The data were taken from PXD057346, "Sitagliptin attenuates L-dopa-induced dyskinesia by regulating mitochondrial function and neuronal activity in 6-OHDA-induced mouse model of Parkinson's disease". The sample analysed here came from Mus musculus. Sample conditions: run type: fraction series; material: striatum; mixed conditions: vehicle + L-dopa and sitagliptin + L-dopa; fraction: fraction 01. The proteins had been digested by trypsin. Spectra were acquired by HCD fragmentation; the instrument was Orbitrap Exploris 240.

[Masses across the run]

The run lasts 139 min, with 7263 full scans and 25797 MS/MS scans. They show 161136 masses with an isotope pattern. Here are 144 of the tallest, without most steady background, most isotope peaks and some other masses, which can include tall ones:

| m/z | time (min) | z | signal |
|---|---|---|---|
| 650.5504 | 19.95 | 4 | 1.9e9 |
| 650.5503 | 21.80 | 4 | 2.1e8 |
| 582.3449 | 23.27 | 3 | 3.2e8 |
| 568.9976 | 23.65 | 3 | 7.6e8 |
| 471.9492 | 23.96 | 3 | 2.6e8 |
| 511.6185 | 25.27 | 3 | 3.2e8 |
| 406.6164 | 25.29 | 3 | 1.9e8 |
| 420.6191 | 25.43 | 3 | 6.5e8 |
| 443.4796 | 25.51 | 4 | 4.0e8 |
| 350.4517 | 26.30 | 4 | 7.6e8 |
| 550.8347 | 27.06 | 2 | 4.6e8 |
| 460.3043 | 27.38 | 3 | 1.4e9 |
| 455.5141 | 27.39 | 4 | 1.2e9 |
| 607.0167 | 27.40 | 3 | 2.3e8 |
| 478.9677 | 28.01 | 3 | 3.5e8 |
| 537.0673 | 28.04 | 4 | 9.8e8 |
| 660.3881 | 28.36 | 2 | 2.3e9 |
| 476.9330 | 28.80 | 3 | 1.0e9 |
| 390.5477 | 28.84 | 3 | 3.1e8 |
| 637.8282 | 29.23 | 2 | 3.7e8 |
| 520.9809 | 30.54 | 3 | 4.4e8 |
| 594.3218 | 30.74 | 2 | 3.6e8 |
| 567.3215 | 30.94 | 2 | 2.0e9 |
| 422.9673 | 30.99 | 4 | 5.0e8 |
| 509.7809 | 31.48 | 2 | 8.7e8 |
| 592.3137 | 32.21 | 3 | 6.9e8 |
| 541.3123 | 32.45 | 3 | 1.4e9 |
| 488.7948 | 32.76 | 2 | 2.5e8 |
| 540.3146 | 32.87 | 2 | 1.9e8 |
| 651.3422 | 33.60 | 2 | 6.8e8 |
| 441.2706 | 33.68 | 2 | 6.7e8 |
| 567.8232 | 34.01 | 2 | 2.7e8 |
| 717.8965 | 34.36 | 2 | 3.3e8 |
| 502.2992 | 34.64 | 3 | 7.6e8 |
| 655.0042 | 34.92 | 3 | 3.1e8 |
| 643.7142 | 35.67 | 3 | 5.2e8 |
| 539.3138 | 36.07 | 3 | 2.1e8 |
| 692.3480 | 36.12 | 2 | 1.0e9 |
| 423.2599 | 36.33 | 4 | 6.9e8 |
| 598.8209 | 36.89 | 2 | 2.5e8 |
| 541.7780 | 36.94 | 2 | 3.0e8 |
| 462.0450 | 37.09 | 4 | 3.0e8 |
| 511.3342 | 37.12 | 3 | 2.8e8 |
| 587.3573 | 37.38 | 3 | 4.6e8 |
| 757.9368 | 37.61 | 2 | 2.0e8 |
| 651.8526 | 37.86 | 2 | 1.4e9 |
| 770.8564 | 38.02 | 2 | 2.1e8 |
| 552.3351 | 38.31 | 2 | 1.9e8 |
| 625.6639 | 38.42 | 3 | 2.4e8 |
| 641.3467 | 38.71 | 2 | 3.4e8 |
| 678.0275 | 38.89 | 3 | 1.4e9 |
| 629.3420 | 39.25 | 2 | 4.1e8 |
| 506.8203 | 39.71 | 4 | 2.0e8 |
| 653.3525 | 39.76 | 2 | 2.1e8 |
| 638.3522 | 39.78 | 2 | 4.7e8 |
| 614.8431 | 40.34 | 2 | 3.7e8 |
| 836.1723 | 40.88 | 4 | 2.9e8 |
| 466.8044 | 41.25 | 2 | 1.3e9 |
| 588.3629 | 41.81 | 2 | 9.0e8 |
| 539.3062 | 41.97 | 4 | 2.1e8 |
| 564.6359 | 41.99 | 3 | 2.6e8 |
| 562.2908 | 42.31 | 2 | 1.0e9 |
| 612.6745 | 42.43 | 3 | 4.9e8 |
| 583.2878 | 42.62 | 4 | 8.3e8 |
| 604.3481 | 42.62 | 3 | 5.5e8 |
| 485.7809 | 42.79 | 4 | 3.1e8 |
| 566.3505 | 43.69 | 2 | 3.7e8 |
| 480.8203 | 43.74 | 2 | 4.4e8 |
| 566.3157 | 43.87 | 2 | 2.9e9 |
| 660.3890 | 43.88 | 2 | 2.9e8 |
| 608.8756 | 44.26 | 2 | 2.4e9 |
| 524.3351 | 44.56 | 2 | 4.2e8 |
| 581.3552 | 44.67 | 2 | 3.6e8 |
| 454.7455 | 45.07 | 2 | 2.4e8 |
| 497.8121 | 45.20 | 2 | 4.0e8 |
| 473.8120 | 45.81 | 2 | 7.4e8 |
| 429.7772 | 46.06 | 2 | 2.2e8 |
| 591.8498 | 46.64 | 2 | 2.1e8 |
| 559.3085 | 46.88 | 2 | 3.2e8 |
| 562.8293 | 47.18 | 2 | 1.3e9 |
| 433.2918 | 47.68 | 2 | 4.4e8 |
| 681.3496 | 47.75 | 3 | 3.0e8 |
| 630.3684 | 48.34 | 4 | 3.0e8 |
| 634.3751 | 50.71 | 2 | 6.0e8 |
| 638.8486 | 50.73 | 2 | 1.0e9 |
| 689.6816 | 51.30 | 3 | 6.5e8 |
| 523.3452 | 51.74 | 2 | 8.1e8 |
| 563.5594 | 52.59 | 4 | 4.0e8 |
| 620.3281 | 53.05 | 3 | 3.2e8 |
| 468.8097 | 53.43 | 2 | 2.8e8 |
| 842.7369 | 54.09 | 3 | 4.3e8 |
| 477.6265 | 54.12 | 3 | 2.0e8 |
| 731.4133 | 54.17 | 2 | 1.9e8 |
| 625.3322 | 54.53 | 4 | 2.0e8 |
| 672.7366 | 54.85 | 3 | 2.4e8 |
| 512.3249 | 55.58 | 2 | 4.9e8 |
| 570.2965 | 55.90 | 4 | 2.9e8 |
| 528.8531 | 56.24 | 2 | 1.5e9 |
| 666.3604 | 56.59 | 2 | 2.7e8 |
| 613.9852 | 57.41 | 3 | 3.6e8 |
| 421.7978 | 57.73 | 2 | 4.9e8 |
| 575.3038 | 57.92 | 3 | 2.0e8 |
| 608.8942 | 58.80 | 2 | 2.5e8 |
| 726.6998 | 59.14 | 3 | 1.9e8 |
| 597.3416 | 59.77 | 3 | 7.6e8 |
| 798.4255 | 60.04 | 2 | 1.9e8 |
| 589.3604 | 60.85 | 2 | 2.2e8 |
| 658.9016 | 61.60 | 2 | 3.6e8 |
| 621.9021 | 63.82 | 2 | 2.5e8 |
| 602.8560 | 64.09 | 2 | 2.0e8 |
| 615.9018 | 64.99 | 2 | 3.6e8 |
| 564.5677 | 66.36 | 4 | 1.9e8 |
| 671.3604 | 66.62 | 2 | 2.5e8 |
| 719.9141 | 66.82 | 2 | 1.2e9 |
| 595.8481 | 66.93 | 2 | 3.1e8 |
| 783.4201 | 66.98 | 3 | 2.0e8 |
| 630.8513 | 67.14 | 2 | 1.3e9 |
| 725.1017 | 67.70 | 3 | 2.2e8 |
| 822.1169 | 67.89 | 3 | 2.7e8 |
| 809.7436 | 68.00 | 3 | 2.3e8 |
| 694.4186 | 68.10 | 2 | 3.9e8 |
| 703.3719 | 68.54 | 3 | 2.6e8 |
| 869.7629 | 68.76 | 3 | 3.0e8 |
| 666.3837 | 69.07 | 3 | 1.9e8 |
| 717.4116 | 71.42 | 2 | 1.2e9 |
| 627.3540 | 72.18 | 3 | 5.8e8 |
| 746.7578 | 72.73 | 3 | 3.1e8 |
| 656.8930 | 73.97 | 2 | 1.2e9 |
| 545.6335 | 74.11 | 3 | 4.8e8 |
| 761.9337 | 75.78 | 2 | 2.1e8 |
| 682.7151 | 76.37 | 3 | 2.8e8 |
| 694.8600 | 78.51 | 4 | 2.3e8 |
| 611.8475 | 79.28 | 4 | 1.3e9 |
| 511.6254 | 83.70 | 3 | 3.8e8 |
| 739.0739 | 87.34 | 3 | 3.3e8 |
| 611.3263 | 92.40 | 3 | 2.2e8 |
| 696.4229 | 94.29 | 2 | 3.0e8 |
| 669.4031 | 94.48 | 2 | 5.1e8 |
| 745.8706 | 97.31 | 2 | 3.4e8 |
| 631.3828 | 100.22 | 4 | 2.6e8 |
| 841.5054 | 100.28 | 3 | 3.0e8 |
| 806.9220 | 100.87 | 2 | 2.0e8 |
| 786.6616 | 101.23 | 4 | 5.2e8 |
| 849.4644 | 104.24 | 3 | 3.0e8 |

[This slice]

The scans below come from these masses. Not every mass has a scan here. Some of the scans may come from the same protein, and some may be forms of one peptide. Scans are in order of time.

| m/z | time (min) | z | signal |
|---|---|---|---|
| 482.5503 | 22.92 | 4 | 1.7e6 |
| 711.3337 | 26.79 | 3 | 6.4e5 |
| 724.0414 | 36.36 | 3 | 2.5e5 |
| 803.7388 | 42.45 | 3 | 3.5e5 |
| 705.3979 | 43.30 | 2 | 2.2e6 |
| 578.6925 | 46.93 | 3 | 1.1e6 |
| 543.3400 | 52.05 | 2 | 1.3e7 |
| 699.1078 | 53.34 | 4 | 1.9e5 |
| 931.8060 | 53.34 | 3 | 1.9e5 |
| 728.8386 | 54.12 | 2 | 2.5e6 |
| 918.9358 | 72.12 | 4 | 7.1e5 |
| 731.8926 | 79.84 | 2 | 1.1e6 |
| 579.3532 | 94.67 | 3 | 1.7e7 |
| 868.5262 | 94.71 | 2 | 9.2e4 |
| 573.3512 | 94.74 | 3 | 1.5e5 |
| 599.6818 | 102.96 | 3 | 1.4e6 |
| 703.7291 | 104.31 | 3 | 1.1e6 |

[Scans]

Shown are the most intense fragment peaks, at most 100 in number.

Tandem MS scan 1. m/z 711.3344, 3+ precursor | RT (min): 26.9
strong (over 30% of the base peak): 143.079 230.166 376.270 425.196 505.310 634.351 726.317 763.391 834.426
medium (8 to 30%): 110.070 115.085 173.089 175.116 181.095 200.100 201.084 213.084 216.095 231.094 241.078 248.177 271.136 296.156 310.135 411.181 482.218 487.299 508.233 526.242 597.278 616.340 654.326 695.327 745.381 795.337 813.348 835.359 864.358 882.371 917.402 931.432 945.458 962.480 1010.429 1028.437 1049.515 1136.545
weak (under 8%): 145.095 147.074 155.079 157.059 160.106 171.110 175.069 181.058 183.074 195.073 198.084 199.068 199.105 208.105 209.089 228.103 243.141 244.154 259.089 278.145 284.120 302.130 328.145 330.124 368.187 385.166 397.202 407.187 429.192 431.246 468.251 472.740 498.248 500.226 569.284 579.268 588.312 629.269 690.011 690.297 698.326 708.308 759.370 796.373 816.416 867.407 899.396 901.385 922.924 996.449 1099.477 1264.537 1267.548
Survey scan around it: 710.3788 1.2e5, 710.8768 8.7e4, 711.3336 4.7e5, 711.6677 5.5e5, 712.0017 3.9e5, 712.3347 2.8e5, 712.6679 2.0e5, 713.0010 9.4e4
First choice: AAQPPTETAESSQAEEEK(tmt)
Est. probability: 0.99
Ions assigned: a2+ (115.085), b2+ (143.079), internal-TA-CO (145.095), internal-SS-CO (147.074), internal-TA-H2O (155.079), internal-SS-H2O (157.059), internal-PT-CO (171.110), internal-TA (173.089), internal-SS (175.069), internal-PT-H2O (181.095), internal-AE-H2O (183.074), internal-SQ-H2O (198.084), internal-PT (199.105), internal-AQ (200.100), internal-AE (201.084), internal-TE-H2O (213.084), internal-SQ (216.095), intact tag (230.166), internal-TE (231.094), internal-EE-H2O (241.078), a3+ (243.141), y2-H2O++ (244.154), internal-EE (259.089), b3+ (271.136), internal-PPT-H2O (278.145), internal-ETA-H2O (284.120), internal-PPT (296.156), internal-ETA (302.130), internal-PTE-H2O (310.135), internal-PTE (328.145), internal-AEE (330.124), b4+ (368.187), y1+ (376.270), internal-PPTE (425.196), internal-PTET (429.192), y6-H2O++ (472.740), y2-H2O+ (487.299), internal-PTETA (500.226), y2+ (505.310), internal-PPTET (526.242), internal-PPTETA (597.278), y3-H2O+ (616.340), internal-PTETAE (629.269), y3+ (634.351), b7+ (695.327), y4-H2O+ (745.381), y4+ (763.391), b8+ (796.373), y5-H2O+ (816.416), y5+ (834.426), b9+ (867.407), y15-NH3++ (922.924), y15++ (931.432), y6-NH3+ (945.458), y6+ (962.480), b10+ (996.449), y7+ (1049.515), y8+ (1136.545)

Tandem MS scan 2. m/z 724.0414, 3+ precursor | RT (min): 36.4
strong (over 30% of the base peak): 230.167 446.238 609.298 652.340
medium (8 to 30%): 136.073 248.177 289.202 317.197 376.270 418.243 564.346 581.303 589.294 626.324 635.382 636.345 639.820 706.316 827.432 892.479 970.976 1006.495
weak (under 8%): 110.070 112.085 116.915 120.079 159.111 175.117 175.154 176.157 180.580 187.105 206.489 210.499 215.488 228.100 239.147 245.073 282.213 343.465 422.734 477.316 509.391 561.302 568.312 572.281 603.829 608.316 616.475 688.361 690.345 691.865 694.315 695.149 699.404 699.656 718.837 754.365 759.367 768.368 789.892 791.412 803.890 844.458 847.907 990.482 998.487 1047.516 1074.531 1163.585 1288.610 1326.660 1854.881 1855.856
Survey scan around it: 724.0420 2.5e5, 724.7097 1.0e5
First choice: (tmt)-TEEVRYGVN(deam)EQASTK(tmt)
Est. probability: 0.95
Ions assigned: imm R-NH3 (112.085), imm Y (136.073), intact tag (230.167), y1+ (376.270), b5++ (422.734), y2+ (477.316), a3+ (561.302), y3+ (564.346), b3+ (589.294), y4+ (635.382), b9++ (639.820), b4+ (688.361), b11-H2O++ (759.367), b11++ (768.368), y12++ (791.412), b12++ (803.890), b5-NH3+ (827.432), b5+ (844.458), y6+ (892.479), y7-NH3+ (990.482), b7-NH3+ (1047.516), y10+ (1326.660)

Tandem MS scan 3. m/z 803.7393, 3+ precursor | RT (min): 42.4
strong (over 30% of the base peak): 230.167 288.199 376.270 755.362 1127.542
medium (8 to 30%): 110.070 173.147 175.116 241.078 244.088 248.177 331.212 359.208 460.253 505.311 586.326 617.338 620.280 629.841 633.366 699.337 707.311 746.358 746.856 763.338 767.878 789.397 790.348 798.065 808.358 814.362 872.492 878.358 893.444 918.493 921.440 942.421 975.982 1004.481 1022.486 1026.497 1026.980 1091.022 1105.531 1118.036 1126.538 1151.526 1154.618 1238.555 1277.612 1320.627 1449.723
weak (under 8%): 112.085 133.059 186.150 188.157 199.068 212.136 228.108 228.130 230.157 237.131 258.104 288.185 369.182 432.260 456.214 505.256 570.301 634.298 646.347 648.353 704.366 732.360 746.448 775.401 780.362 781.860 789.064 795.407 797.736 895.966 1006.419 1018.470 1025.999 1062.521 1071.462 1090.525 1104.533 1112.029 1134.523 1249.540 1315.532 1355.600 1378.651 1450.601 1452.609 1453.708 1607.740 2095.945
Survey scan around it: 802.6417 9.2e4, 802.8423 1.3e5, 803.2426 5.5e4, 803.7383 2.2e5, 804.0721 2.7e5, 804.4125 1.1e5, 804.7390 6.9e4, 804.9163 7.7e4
First choice: (tmt)-ETC(cam)STLTESPRN(deam)GLQEK(tmt)
Est. probability: 0.95
Ions assigned: imm R-NH3 (112.085), intact tag (230.167), a1+ (331.212), b1+ (359.208), internal-PRN(deam) (369.182), y1+ (376.270), a2+ (432.260), internal-SPRN(deam) (456.214), b2+ (460.253), y2+ (505.311), y8++ (586.326), b3+ (620.280), y9++ (629.841), y3+ (633.366), b4+ (707.311), b11++ (746.358), y4+ (746.448), b11++ iso1 (746.856), a5+ (780.362), b5-H2O+ (790.348), precursor-H2O+++ (797.736), precursor-NH3+++ (798.065), b5+ (808.358), a6+ (893.444), y6+ (918.493), b6+ (921.440), b7-H2O+ (1004.481), b7+ (1022.486), y16++ (1025.999), y16++ iso1 (1026.497), b8+ (1151.526), y8-NH3+ (1154.618), b9+ (1238.555)

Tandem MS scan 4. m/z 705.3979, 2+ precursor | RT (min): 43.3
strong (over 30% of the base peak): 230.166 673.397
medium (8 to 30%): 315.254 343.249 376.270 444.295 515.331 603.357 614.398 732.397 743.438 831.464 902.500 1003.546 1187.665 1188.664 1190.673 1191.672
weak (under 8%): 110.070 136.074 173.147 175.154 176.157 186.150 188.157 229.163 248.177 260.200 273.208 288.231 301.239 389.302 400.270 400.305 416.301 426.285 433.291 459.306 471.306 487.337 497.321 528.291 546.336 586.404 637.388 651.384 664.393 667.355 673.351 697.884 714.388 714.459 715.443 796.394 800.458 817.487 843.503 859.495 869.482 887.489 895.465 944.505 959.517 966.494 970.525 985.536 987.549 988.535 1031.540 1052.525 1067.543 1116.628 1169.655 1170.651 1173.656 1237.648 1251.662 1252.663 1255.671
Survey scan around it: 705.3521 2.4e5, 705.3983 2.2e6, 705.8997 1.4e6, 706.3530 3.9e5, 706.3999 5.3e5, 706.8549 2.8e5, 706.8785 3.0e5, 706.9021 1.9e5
First choice: (tmt)-LTAVEGSM(ox)K(tmt)
Est. probability: 0.99
Ions assigned: intact tag (230.166), a1+ (315.254), b1+ (343.249), y1+ (376.270), a2+ (416.301), b2-H2O+ (426.285), b2+ (444.295), y2-CH4SO+ (459.306), a3+ (487.337), b3-H2O+ (497.321), b3+ (515.331), y3-CH4SO+ (546.336), a4+ (586.404), y4-CH4SO+ (603.357), b4+ (614.398), y4+ (667.355), precursor-CH4SO++ (673.397), a5+ (715.443), y5-CH4SO+ (732.397), b5+ (743.438), y5+ (796.394), b6+ (800.458), y6-CH4SO+ (831.464), a7+ (859.495), b7-H2O+ (869.482), b7+ (887.489), y6+ (895.465), y7-CH4SO+ (902.500), y7+ (966.494), b8-CH4SO+ (970.525), y8-CH4SO+ (1003.546), y8+ (1067.543)

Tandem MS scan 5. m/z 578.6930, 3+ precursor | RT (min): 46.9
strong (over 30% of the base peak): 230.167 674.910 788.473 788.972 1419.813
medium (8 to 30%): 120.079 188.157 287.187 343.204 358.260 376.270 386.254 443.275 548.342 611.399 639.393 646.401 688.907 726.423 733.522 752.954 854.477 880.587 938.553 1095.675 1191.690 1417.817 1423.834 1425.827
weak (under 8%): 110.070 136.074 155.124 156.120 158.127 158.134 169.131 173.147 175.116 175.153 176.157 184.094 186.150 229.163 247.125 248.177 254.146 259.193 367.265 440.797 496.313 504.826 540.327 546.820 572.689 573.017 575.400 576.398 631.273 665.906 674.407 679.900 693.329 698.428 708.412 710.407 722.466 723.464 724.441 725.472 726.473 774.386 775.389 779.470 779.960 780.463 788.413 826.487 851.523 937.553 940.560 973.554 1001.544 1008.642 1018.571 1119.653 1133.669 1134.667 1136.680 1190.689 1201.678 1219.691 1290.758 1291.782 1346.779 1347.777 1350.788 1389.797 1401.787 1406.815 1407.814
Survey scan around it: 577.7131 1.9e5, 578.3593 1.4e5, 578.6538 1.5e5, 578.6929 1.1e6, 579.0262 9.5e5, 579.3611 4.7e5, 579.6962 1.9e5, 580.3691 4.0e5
First choice: (tmt)-GVGPVSQFK(tmt)K(tmt)
Est. probability: 0.99
Ions assigned: imm F (120.079), intact tag (230.167), internal-VGP (254.146), a1+ (259.193), b1+ (287.187), a2+ (358.260), y2++ (367.265), y1+ (376.270), b2+ (386.254), y3++ (440.797), b3+ (443.275), y4-NH3++ (496.313), y4++ (504.826), b4+ (540.327), y5++ (548.342), precursor-H2O+++ (572.689), precursor-NH3+++ (573.017), a5+ (611.399), b5+ (639.393), y7++ (646.401), y8-H2O++ (665.906), y8++ (674.910), b9++ (679.900), a6+ (698.428), b6-H2O+ (708.412), y9++ (724.441), b6+ (726.423), y2+ (733.522), a7+ (826.487), b7+ (854.477), y3+ (880.587), a8+ (973.554), b8+ (1001.544), y4+ (1008.642), y5+ (1095.675), y7+ (1291.782)

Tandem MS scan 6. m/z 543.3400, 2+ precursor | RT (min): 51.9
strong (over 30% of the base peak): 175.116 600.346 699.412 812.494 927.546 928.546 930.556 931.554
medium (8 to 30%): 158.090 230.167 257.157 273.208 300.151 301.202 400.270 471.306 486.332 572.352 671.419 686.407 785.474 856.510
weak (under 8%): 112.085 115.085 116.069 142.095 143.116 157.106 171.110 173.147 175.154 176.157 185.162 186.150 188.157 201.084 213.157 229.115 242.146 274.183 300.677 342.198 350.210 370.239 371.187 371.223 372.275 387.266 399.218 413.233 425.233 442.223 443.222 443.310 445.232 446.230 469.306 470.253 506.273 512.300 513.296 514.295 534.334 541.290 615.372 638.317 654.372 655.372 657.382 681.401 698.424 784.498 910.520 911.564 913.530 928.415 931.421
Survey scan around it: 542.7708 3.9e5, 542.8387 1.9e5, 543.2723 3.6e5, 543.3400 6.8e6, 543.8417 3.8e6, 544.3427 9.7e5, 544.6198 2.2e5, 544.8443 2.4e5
First choice: (tmt)-AVAEVLVR
Est. probability: 0.99
Ions assigned: imm R-NH3 (112.085), internal-VA-CO (143.116), y1-H2O+ (157.106), y1-NH3+ (158.090), internal-VA (171.110), y1+ (175.116), internal-VL-CO (185.162), internal-AE (201.084), internal-VL (213.157), internal-EV (229.115), intact tag (230.167), y2-NH3+ (257.157), a1+ (273.208), y2+ (274.183), internal-VAE (300.151), b1+ (301.202), internal-EVL (342.198), y3-NH3+ (370.239), a2+ (372.275), y3+ (387.266), internal-VAEV (399.218), b2+ (400.270), internal-AEVL (413.233), a3+ (443.310), y4-NH3+ (469.306), b3+ (471.306), y4+ (486.332), precursor-H2O++ (534.334), a4+ (572.352), b4+ (600.346), y5+ (615.372), a5+ (671.419), b5-H2O+ (681.401), y6+ (686.407), b5+ (699.412), a6+ (784.498), y7+ (785.474), b6+ (812.494), b7+ (911.564)

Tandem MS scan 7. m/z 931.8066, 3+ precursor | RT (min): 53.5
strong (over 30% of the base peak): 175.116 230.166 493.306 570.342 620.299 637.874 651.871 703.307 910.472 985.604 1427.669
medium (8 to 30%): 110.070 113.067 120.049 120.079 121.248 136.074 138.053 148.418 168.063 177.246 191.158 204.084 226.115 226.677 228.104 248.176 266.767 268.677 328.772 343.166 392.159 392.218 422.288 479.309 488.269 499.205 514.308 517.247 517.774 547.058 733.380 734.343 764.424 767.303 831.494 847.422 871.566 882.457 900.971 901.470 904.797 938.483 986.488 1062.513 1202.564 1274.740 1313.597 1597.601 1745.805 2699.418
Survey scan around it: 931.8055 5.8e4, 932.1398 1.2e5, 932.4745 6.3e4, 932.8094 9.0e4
First choice: (tmt)-GQVK(tmt)NPGYPQSEGLLGEC(cam)M(ox)VR
Est. probability: 0.90
Ions assigned: imm Y (136.074), y1+ (175.116), intact tag (230.166), b5++ (493.306), internal-PQSEG (499.205), b3+ (514.308), y4-CH4SO+ (517.247), b7++ (570.342), b8++ (651.871), y6-CH4SO+ (703.307), b10++ (764.424), y6+ (767.303), b4+ (871.566), b13++ (900.971), b13++ iso1 (901.470), precursor-CH4SO+++ (910.472), b5+ (985.604), y9-CH4SO+ (986.488), y11-CH4SO+ (1202.564), y13-CH4SO+ (1427.669)

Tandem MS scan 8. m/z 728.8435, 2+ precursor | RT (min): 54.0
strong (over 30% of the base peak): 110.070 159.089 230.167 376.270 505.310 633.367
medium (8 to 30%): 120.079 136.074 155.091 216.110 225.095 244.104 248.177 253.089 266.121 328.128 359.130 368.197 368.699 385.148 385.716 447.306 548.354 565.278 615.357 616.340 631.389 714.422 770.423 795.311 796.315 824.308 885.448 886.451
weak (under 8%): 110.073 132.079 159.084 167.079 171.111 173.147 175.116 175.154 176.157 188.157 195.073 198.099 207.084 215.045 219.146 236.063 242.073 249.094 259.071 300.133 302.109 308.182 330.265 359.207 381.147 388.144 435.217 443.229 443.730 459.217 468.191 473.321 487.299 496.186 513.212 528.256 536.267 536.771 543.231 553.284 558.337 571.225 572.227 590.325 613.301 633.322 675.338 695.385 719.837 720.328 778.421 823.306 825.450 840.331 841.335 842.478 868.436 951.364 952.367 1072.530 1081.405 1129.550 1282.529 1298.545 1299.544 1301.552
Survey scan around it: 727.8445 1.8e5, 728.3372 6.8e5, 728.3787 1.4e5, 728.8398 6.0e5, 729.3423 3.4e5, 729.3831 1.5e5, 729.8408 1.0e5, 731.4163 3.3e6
First choice: unknown

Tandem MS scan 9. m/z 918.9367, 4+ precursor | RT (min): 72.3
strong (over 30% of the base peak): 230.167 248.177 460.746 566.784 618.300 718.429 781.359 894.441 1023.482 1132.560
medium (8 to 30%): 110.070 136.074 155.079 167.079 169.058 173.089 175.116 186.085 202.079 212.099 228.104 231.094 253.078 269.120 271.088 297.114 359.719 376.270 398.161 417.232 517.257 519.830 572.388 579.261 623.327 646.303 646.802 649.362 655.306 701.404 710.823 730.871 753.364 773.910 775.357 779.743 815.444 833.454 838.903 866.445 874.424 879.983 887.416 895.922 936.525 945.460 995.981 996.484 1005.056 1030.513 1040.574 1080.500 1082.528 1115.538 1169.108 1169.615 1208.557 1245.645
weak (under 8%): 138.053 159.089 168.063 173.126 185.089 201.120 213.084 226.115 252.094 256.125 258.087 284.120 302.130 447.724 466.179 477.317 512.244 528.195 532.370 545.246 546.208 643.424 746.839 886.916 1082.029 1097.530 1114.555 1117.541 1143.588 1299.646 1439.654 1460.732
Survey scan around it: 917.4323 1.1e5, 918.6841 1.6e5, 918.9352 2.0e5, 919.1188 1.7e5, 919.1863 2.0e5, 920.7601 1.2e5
First choice: (tmt)-SWDYIEGQTEATATVNSESQIPDSN(deam)GERK(tmt) picked at isotope +1
Est. probability: 0.90
Ions assigned: imm Y (136.074), internal-AT-H2O (155.079), imm W (159.089), internal-AT (173.089), internal-TV-CO (173.126), internal-PD-CO (185.089), internal-GQ (186.085), internal-TV (201.120), internal-NS (202.079), internal-PD (213.084), intact tag (230.167), internal-TE (231.094), internal-TEA-H2O (284.120), internal-TEA (302.130), y4++ (359.719), y1+ (376.270), y5++ (417.232), y6++ (460.746), y2+ (532.370), y8++ (566.784), b3+ (618.300), y9++ (623.327), y4-NH3+ (701.404), y4+ (718.429), y11++ (730.871), a4+ (753.364), b4+ (781.359), y5-H2O+ (815.444), y5+ (833.454), y13++ (838.903), a5+ (866.445), y14-H2O++ (886.916), y14-NH3++ (887.416), b5+ (894.441), y14++ (895.922), y15++ (945.460), y16++ (995.981), y16++ iso1 (996.484), b6+ (1023.482), b7+ (1080.500), y18++ (1082.029), y18++ iso1 (1082.528), y8-H2O+ (1114.555), y8-NH3+ (1115.538), y19++ (1117.541), y8+ (1132.560), b8+ (1208.557), y9+ (1245.645), y11+ (1460.732)

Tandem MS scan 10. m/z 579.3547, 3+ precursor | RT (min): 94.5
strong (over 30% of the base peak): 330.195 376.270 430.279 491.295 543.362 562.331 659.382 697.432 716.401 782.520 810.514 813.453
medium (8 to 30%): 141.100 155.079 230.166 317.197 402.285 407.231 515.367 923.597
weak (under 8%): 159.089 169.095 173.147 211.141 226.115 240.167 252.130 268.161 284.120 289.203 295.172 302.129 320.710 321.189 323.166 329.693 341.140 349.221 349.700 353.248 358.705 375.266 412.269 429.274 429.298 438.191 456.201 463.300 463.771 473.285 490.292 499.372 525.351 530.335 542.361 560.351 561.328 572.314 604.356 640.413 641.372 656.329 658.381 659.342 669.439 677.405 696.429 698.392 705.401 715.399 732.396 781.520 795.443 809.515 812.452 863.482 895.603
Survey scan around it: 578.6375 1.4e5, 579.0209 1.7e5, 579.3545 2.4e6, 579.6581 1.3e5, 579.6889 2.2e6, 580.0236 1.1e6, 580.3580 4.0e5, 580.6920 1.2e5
First choice: (tmt)-SLLPGLLPGPADK(tmt)
Est. probability: 0.99
Ions assigned: internal-PA-CO (141.100), internal-PG (155.079), internal-PA (169.095), internal-LP (211.141), internal-GPA (226.115), intact tag (230.166), internal-PGP (252.130), internal-LPG (268.161), internal-PAD (284.120), a1+ (289.203), b1+ (317.197), y4-H2O++ (321.189), internal-PGPA (323.166), y4++ (330.195), internal-GPAD (341.140), y5-H2O++ (349.700), y5++ (358.705), y1+ (376.270), a2+ (402.285), y6++ (407.231), b2-H2O+ (412.269), b2+ (430.279), internal-PGPAD (438.191), y7++ (463.771), y2-H2O+ (473.285), y2+ (491.295), a3+ (515.367), b3-H2O+ (525.351), b3+ (543.362), y3+ (562.331), b4+ (640.413), y4-H2O+ (641.372), y4+ (659.382), a5+ (669.439), b5+ (697.432), y5-H2O+ (698.392), y5+ (716.401), a6+ (782.520), y6-H2O+ (795.443), b6+ (810.514), y6+ (813.453), a7+ (895.603), b7+ (923.597)

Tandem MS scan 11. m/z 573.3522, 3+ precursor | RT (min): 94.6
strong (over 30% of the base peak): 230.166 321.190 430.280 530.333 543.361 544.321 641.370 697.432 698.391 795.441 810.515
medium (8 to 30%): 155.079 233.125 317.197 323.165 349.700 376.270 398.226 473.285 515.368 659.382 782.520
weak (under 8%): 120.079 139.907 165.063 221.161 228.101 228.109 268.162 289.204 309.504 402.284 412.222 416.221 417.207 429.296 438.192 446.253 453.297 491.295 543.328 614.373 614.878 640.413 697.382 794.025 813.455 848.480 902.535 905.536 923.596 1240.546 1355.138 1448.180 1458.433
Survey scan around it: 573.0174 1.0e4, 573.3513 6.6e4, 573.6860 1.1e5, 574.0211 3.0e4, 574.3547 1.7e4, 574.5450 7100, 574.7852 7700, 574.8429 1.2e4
First choice: not identified

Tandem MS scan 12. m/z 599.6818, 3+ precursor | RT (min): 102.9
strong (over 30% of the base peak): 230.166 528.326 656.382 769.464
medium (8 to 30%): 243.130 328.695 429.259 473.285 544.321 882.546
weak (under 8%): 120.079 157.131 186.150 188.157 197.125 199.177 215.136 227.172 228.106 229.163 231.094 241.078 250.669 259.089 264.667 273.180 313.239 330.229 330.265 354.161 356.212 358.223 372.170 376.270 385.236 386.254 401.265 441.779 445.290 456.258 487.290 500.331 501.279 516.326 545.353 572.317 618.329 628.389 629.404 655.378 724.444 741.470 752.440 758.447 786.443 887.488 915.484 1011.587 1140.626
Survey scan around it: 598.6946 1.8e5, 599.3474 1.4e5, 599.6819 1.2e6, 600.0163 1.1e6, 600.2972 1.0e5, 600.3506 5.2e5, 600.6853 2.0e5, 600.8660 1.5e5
First choice: (tmt)-QAVQILEELAD(-h2o)K(tmt)
Est. probability: 0.90
Ions assigned: internal-IL-CO (199.177), internal-LE-CO (215.136), internal-IL (227.172), intact tag (230.166), internal-EE-CO (231.094), internal-EE-H2O (241.078), internal-LE (243.130), internal-EE (259.089), a1+ (330.229), internal-LEE-H2O (354.161), internal-ILE (356.212), b1+ (358.223), internal-LEE (372.170), y1+ (376.270), a2+ (401.265), b2+ (429.259), y2-NH3+ (456.258), y2+ (473.285), a3+ (500.331), b3+ (528.326), y3+ (544.321), a4+ (628.389), b4+ (656.382), a5+ (741.470), b5-NH3+ (752.440), b5+ (769.464), y5+ (786.443), b6+ (882.546), y6+ (915.484), b7+ (1011.587), b8+ (1140.626)

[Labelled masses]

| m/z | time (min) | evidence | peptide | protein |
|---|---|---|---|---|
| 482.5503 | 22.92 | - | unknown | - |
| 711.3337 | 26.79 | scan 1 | AAQPPTETAESSQAEEEK(tmt) | Gap43 |
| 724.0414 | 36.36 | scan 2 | (tmt)-TEEVRYGVN(deam)EQASTK(tmt) | Arhgap21 |
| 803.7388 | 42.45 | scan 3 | (tmt)-ETC(cam)STLTESPRN(deam)GLQEK(tmt) | Edc4 |
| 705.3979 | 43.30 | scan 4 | (tmt)-LTAVEGSM(ox)K(tmt) | Edc4 |
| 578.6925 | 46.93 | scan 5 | (tmt)-GVGPVSQFK(tmt)K(tmt) | Arhgap21 |
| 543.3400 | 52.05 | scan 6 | (tmt)-AVAEVLVR | Sh3gl1 |
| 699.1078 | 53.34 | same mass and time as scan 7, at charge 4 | (tmt)-GQVK(tmt)NPGYPQSEGLLGEC(cam)M(ox)VR | Sh3gl1 |
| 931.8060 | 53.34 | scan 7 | (tmt)-GQVK(tmt)NPGYPQSEGLLGEC(cam)M(ox)VR | Sh3gl1 |
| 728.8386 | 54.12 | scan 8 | unknown | - |
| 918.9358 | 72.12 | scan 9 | (tmt)-SWDYIEGQTEATATVNSESQIPDSN(deam)GERK(tmt) picked at isotope +1 | Arhgap21 |
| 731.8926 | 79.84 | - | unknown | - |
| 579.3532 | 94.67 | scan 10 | (tmt)-SLLPGLLPGPADK(tmt) | Edc4 |
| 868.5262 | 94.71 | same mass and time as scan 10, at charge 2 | (tmt)-SLLPGLLPGPADK(tmt) | Edc4 |
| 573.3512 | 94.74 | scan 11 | unknown | - |
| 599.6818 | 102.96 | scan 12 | (tmt)-QAVQILEELAD(-h2o)K(tmt) | Sh3gl1 |
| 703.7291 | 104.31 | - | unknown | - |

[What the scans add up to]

- Scans 2, 5 and 9: 3 peptides of Rho GTPase-activating protein 21 (Arhgap21, Q6DFV3). These scans cover residues 294-308, 490-518 and 570-579 of its 1945 residues.
- Scans 3, 4 and 10: 3 peptides of Enhancer of mRNA-decapping protein 4 (Edc4, Q3UJB9). These scans cover residues 683-695, 841-857 and 1079-1087 of its 1406 residues.
- Scans 6, 7 and 12: 3 peptides of Endophilin-A2 (Sh3gl1, Q62419). These scans cover residues 46-53, 79-99 and 228-239 of its 368 residues.